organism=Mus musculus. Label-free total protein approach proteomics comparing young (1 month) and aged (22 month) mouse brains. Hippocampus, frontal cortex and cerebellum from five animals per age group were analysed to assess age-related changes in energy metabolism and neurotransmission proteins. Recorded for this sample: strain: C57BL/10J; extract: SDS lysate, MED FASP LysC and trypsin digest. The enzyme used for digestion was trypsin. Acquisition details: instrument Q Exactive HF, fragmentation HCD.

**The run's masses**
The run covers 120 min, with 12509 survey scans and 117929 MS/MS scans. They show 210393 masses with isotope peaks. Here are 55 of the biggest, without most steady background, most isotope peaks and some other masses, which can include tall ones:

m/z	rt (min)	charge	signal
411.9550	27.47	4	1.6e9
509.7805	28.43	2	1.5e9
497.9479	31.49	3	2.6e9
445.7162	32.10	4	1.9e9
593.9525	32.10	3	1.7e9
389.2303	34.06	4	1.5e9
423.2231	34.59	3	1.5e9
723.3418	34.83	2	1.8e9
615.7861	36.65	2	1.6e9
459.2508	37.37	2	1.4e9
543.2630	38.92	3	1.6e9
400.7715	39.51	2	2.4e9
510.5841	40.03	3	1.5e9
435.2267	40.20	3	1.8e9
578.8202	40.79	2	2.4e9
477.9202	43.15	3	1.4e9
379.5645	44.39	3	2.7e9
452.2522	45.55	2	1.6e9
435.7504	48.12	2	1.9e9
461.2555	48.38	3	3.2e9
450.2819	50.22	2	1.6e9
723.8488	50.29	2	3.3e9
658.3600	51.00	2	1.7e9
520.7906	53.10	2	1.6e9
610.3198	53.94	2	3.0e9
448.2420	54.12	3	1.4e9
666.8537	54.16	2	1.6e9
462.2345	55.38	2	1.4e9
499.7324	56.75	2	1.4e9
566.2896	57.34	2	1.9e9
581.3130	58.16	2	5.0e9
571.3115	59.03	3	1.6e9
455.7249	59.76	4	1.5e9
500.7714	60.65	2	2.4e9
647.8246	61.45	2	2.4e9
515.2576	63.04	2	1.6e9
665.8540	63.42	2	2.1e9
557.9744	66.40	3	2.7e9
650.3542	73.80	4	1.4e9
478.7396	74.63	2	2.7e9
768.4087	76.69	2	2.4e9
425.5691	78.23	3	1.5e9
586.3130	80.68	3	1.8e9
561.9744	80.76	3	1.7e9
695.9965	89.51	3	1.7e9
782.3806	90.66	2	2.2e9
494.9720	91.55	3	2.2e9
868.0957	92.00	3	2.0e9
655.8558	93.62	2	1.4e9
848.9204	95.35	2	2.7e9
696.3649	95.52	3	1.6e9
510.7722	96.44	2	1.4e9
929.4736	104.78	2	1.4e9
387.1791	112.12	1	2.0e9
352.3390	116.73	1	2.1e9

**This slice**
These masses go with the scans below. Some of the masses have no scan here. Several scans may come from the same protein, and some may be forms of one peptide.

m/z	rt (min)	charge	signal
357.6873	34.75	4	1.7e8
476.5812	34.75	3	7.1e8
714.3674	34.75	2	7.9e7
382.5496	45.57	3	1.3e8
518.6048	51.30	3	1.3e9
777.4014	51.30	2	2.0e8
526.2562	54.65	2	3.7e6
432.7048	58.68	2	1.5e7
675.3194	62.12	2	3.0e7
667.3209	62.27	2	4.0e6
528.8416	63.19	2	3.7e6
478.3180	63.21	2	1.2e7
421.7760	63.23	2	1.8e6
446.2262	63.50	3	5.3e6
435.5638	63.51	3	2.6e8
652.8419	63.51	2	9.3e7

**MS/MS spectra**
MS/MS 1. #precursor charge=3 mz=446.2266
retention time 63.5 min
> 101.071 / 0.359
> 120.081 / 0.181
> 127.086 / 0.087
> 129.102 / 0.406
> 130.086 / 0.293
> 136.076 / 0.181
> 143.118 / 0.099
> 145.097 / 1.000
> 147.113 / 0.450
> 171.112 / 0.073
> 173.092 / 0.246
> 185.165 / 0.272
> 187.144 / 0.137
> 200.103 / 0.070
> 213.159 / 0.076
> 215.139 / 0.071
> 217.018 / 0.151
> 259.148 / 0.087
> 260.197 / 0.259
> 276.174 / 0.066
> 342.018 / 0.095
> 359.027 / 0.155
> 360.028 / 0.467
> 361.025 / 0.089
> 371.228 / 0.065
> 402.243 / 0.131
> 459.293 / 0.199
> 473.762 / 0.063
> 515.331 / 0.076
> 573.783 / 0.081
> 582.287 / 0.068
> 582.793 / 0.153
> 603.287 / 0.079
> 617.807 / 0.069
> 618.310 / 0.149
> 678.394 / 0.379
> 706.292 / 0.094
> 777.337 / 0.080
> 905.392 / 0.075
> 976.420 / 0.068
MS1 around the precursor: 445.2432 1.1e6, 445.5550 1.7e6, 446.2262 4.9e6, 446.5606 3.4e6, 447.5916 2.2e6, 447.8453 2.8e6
First choice: TAW[+31.9898]RLDCAQLK
How sure: 75%
Other possibilities: TAWRLDC[+31.9898]AQLK 10%
From: 2',3'-cyclic-nucleotide 3'-phosphodiesterase (Cnp, P16330)
Peak annotations for the first candidate: y1 147.11, y2 260.20, y4 459.29, y8(2+) 473.76, y9(2+) 582.79, y10(2+) 618.31, b2 173.09, y1-H2O 129.10, y1-NH3 130.09, y3-NH3 371.23, a2 145.10, int(AQ) 200.10, int(W[+31.9898]RLD) 603.29, Imm-Q 101.07

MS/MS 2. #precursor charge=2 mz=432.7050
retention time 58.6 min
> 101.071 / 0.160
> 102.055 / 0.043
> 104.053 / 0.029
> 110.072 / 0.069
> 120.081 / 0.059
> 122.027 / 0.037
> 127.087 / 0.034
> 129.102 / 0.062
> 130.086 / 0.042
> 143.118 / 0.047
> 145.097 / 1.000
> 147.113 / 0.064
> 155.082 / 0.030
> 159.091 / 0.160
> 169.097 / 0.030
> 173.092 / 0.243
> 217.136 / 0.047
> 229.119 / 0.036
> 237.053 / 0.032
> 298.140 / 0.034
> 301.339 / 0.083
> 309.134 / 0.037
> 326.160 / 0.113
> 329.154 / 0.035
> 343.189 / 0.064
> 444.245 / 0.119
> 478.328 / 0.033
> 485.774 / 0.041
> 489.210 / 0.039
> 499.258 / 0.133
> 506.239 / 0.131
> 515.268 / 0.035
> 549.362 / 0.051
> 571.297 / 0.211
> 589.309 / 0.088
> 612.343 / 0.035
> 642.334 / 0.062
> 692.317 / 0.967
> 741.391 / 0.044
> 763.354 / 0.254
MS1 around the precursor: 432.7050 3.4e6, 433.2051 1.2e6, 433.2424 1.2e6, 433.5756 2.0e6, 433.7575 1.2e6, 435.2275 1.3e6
First choice: TAWRLDC
How sure: 99%
From: 2',3'-cyclic-nucleotide 3'-phosphodiesterase (Cnp, P16330)
Peak annotations: y1 122.03, y2 237.05, y4 506.24, y5 692.32, y6 763.35, b2 173.09, b4 515.27, y4-NH3 489.21, b2-H2O 155.08, a2 145.10, int(LD) 229.12, int(WR) 343.19, int(WRLD) 571.30, Imm-W 159.09

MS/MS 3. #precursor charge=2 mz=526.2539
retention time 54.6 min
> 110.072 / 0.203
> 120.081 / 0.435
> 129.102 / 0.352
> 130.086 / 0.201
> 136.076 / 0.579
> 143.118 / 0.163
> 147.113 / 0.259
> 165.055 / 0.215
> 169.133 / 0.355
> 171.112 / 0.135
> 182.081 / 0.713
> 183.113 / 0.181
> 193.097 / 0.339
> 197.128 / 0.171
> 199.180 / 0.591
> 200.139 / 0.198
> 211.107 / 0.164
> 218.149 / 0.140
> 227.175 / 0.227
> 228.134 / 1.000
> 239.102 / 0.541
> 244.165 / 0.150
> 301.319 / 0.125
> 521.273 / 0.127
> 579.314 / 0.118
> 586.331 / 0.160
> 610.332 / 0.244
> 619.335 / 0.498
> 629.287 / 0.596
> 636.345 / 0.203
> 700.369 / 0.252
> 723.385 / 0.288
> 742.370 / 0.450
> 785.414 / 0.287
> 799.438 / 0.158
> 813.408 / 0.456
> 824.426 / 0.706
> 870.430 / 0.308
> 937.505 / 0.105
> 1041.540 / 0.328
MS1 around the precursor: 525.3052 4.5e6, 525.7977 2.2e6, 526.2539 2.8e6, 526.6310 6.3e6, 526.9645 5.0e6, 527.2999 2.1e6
First choice: RLDEDLAGY
How sure: 98%
From: 2',3'-cyclic-nucleotide 3'-phosphodiesterase (Cnp, P16330)
Peak annotations: y1 182.08, y2 239.10, b5 629.29, b6 742.37, b7 813.41, b8 870.43, a7 785.41, Imm-Y 136.08

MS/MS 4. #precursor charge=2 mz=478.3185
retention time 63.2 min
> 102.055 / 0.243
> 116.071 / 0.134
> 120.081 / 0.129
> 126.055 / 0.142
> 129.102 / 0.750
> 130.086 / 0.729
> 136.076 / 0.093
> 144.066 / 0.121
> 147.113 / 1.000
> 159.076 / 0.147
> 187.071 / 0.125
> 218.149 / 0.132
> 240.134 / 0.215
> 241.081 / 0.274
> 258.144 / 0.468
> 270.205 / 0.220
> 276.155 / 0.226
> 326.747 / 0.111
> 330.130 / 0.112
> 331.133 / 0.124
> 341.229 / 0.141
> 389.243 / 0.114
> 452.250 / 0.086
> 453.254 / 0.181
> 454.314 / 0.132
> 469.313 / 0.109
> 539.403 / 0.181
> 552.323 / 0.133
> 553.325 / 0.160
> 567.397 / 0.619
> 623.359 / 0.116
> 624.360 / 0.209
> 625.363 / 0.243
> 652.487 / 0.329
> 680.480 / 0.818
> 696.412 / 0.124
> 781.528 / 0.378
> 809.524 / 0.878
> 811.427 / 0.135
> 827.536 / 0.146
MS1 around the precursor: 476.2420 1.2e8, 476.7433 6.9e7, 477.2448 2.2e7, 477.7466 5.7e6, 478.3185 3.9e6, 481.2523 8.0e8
First choice: LARLILEK
How sure: 99%
From: 2',3'-cyclic-nucleotide 3'-phosphodiesterase (Cnp, P16330)
Peak annotations: y1 147.11, y2 276.16, y3 389.24, b3 341.23, b4 454.31, b5 567.40, b6 680.48, b7 809.52, y1-H2O 129.10, y1-NH3 130.09, y2-H2O 258.14, a5 539.40, a6 652.49, a7 781.53, parent-H2O(2+) 469.31, Imm-E 102.06

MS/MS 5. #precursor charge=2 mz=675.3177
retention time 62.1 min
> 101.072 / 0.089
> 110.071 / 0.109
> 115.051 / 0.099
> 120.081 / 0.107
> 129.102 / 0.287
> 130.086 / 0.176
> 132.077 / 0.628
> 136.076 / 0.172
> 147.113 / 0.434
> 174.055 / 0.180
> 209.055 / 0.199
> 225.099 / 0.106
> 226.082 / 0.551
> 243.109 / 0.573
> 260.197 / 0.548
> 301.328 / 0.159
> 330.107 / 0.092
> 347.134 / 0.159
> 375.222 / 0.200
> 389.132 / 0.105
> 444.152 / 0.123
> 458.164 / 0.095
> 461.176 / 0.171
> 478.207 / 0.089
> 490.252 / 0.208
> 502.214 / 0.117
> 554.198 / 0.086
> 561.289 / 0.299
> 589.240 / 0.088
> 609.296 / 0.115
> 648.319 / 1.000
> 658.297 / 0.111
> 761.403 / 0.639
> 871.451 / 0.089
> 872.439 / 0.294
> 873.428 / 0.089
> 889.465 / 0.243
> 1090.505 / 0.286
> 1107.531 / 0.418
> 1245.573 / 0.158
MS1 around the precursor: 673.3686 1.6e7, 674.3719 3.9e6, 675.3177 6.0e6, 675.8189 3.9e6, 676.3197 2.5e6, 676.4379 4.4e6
First choice: NQW[+31.9898]QLSADDLK
How sure: 90%
From: 2',3'-cyclic-nucleotide 3'-phosphodiesterase (Cnp, P16330)
Peak annotations: y1 147.11, y2 260.20, y3 375.22, y4 490.25, y5 561.29, y6 648.32, y7 761.40, y8 889.47, y9 1107.53, b2 243.11, b3 461.18, b4 589.24, y1-H2O 129.10, y1-NH3 130.09, y8-H2O 871.45, y8-NH3 872.44, y9-NH3 1090.51, y10-H2O(2+) 609.30, b2-H2O 225.10, b2-NH3 226.08, b3-NH3 444.15, int(QW[+31.9898]) 347.13, int(SADD) 389.13, Imm-Q 101.07

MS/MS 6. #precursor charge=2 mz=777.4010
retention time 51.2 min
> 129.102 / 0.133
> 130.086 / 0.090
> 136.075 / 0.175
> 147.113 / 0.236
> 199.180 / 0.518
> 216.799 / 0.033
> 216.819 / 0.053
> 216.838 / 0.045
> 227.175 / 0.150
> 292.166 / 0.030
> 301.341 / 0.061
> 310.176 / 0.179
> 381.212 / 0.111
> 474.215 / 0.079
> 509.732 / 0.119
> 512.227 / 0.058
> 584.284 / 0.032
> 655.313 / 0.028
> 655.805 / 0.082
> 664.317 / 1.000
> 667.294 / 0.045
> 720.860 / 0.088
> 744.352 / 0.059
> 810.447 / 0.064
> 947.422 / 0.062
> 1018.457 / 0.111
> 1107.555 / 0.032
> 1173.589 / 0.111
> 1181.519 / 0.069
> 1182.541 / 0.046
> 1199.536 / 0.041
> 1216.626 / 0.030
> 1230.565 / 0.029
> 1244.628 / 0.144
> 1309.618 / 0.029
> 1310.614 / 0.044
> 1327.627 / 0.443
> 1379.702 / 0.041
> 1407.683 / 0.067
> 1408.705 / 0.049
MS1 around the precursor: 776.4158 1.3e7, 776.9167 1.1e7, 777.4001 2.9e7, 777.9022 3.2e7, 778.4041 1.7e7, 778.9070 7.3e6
First choice: IIPGSRADFSEAYK
How sure: 99%
From: 2',3'-cyclic-nucleotide 3'-phosphodiesterase (Cnp, P16330)
Peak annotations: y1 147.11, y2 310.18, y3 381.21, y6 744.35, y11 1230.57, y12 1327.63, y12(2+) 664.32, y13(2+) 720.86, b2 227.18, b8 810.45, b11 1173.59, b12 1244.63, b13 1407.68, y1-H2O 129.10, y1-NH3 130.09, y2-H2O 292.17, y12-H2O 1309.62, y12-H2O(2+) 655.31, y12-NH3(2+) 655.81, a2 199.18, a12 1216.63, a13 1379.70, Imm-Y 136.08, y12-H2O isotope 1310.61

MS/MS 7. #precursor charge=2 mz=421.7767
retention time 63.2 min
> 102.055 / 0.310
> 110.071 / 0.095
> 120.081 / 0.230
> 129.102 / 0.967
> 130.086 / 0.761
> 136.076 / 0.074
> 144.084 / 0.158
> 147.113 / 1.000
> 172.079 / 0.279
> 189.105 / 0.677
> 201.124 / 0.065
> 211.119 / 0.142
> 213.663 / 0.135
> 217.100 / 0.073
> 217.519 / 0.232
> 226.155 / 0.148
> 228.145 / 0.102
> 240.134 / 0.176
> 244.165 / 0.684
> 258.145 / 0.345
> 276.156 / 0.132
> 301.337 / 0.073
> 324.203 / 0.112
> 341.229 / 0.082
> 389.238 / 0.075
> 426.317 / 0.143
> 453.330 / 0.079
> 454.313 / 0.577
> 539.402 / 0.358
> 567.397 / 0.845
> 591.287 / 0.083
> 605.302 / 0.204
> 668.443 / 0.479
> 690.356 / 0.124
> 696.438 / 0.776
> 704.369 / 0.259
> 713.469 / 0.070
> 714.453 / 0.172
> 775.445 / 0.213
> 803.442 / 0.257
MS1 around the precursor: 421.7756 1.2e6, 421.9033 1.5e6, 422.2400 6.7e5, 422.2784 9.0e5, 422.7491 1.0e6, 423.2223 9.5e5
Against scan 4, the neutral mass is about 113.08 Da lighter. Recurring here: scan 4's y1, y2 and y3. Shifted by that mass: that scan's b3 to 228.15 (b2 here), b4 to 341.23 (b3 here), b5 to 454.31 (b4 here), b6 to 567.40 (b5 here), b7 to 696.44 (b6 here).
First choice: ARLILEK
How sure: 60%
Other possibilities: ARLLIEK 30%; ARLLLEK 5%
From: 2',3'-cyclic-nucleotide 3'-phosphodiesterase (Cnp, P16330) (or a close relative)
Peak annotations for the first candidate: y1 147.11, y2 276.16, y3 389.24, b2 228.15, b3 341.23, b4 454.31, b5 567.40, b6 696.44, y1-H2O 129.10, y1-NH3 130.09, y2-H2O 258.15, b2-NH3 211.12, b3-NH3 324.20, a4 426.32, a5 539.40, a6 668.44, Imm-E 102.06

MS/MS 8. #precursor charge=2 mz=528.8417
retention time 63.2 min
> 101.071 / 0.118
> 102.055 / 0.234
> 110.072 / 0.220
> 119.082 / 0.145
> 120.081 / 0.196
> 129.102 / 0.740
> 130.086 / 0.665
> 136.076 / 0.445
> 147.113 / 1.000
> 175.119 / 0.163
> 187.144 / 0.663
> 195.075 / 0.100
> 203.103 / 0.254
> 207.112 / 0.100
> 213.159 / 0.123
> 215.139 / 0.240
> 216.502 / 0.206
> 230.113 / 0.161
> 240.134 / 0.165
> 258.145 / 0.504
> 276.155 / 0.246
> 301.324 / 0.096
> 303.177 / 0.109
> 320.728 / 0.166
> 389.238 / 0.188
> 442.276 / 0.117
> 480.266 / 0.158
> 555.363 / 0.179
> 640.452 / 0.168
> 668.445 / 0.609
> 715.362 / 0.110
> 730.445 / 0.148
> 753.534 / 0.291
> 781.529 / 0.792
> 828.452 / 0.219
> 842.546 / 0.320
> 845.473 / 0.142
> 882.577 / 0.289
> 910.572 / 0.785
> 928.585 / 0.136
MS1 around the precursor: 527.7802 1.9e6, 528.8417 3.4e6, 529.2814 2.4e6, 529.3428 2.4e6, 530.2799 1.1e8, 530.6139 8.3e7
Compared with scan 4, the neutral mass is about 101.05 Da heavier. The two peak together, so the shorter may have broken off the longer in the ion source. Shared peaks include scan 4's y1, y2 and y3. Moved by the same mass: that scan's b3 to 442.28 (b4 here), b4 to 555.36 (b5 here), b5 to 668.45 (b6 here), b6 to 781.53 (b7 here), b7 to 910.57 (b8 here).
First choice: TLARLILEK
How sure: 99%
From: 2',3'-cyclic-nucleotide 3'-phosphodiesterase (Cnp, P16330)
Peak annotations: y1 147.11, y2 276.16, y3 389.24, y7 842.55, b2 215.14, b4 442.28, b5 555.36, b6 668.45, b7 781.53, b8 910.57, y1-H2O 129.10, y1-NH3 130.09, y2-H2O 258.15, a2 187.14, a6 640.45, a7 753.53, a8 882.58, Imm-E 102.06

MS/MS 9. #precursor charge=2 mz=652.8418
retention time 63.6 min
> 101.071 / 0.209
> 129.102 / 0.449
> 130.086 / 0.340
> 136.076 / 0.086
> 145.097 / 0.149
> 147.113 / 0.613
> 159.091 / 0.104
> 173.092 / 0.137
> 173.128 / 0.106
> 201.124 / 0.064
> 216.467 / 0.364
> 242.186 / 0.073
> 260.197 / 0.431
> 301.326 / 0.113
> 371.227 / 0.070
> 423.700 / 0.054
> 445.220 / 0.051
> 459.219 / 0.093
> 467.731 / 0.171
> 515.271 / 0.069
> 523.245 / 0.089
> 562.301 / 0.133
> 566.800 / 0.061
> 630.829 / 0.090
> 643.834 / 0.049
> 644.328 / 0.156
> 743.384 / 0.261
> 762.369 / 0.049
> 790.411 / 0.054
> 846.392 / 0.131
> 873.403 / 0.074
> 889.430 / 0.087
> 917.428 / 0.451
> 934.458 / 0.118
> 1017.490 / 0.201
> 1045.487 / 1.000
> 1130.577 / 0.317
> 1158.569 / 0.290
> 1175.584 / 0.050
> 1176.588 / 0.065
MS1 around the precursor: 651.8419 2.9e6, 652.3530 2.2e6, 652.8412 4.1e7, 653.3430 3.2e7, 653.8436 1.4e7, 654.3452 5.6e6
Relative to scan 2, this peptide measures about 440.27 Da heavier. The peaks in common include scan 2's b2 and b4. Shifted by that mass: that scan's y1 to 562.30 (y5 here).
First choice: TAWRLDCAQLK
How sure: 99%
From: 2',3'-cyclic-nucleotide 3'-phosphodiesterase (Cnp, P16330)
Peak annotations: y1 147.11, y2 260.20, y5 562.30, y7 790.41, y9(2+) 566.80, b2 173.09, b4 515.27, b6 743.38, b7 846.39, b7(2+) 423.70, b8 917.43, b8(2+) 459.22, b9 1045.49, b9(2+) 523.25, b10 1158.57, y1-H2O 129.10, y1-NH3 130.09, y2-H2O 242.19, y3-NH3 371.23, a2 145.10, a8 889.43, a9 1017.49, a10 1130.58, parent-H2O(2+) 643.83, parent-NH3(2+) 644.33, Imm-Q 101.07, Imm-W 159.09

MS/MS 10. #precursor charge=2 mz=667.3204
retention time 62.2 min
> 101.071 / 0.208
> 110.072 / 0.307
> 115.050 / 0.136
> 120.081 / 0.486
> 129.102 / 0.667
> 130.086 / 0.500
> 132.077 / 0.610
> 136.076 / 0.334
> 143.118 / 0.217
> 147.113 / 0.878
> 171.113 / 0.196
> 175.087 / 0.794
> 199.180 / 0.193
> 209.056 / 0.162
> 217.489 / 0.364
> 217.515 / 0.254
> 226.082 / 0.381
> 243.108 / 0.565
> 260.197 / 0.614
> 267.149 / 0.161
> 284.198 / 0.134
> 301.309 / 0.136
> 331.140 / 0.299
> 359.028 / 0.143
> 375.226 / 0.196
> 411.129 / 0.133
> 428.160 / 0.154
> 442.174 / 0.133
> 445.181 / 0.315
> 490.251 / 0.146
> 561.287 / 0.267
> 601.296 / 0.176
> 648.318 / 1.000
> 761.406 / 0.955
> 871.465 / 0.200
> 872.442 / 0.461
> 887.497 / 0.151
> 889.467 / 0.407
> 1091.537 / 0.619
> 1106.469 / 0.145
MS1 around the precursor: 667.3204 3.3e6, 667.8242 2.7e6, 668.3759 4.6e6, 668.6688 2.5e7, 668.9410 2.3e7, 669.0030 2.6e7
Against scan 5, the neutral mass is about 15.99 Da lighter. Shared peaks include scan 5's y1, y2, y3, y4, y5, y6, y7 and y8. Moved by the same mass: that scan's b3 to 445.18, y9 to 1091.54.
First choice: NQW[+15.9949]QLSADDLK
How sure: 90%
From: 2',3'-cyclic-nucleotide 3'-phosphodiesterase (Cnp, P16330)
Peak annotations: y1 147.11, y2 260.20, y3 375.23, y4 490.25, y5 561.29, y6 648.32, y7 761.41, y8 889.47, y9 1091.54, b2 243.11, b3 445.18, y1-H2O 129.10, y1-NH3 130.09, y8-NH3 872.44, y10-H2O(2+) 601.30, b2-NH3 226.08, b3-NH3 428.16, int(QW[+15.9949]) 331.14, Imm-Q 101.07

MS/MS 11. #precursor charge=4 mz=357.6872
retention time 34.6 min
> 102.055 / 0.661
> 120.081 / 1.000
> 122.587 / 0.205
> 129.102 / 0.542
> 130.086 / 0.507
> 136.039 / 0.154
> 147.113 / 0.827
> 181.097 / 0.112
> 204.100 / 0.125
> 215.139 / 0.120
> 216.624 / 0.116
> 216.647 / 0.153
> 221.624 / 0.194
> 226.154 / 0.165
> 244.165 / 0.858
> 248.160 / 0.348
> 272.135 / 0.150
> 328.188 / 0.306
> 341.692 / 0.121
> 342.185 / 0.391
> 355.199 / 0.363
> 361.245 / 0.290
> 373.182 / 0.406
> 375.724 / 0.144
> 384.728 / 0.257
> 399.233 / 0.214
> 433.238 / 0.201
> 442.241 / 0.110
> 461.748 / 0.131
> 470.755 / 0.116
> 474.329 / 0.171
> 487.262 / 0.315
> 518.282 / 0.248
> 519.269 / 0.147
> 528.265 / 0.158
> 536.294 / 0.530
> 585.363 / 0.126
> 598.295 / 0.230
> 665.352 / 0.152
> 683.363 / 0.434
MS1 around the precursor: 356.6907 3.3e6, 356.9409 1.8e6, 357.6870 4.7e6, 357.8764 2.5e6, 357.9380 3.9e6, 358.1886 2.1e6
First choice: ELRHFISGDEPK
How sure: 99%
From: 2',3'-cyclic-nucleotide 3'-phosphodiesterase (Cnp, P16330)
Peak annotations: y1 147.11, y2 244.17, y2(2+) 122.59, b3 399.23, b4 536.29, b5 683.36, b5(2+) 342.19, b7(2+) 442.24, b8(2+) 470.76, b9(2+) 528.27, y1-H2O 129.10, y1-NH3 130.09, y2-H2O 226.15, y3-H2O 355.20, b4-H2O 518.28, b4-NH3 519.27, b5-H2O 665.35, b7-H2O(2+) 433.24, b8-H2O(2+) 461.75, a1 102.06, a2 215.14, Imm-F 120.08

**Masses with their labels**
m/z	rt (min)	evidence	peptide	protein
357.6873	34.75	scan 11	ELRHFISGDEPK	Cnp
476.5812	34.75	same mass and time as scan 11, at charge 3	ELRHFISGDEPK	Cnp
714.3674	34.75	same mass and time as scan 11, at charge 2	ELRHFISGDEPK	Cnp
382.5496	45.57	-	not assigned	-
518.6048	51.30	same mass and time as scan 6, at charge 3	IIPGSRADFSEAYK	Cnp
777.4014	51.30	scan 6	IIPGSRADFSEAYK	Cnp
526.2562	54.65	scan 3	RLDEDLAGY	Cnp
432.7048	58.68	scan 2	TAWRLDC	Cnp
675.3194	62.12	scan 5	NQW[+31.9898]QLSADDLK	Cnp
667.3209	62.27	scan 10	NQW[+15.9949]QLSADDLK	Cnp
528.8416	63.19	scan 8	TLARLILEK	Cnp
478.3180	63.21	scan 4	LARLILEK	Cnp
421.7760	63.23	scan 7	ARLILEK (I or L uncertain)	Cnp (or a close relative)
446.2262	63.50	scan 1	TAW[+31.9898]RLDCAQLK (site uncertain)	Cnp
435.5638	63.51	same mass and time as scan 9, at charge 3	TAWRLDCAQLK	Cnp
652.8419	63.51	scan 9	TAWRLDCAQLK	Cnp

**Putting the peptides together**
- Scans 1, 2, 3, 4, 5, 6, 7, 8, 9, 10 and 11: 9 peptides of 2',3'-cyclic-nucleotide 3'-phosphodiesterase (Cnp, P16330). These scans cover residues 65-73, 88-110, 151-161, 164-174 and 221-232 of its 420 residues. 1 of the peptides could also come from a close relative.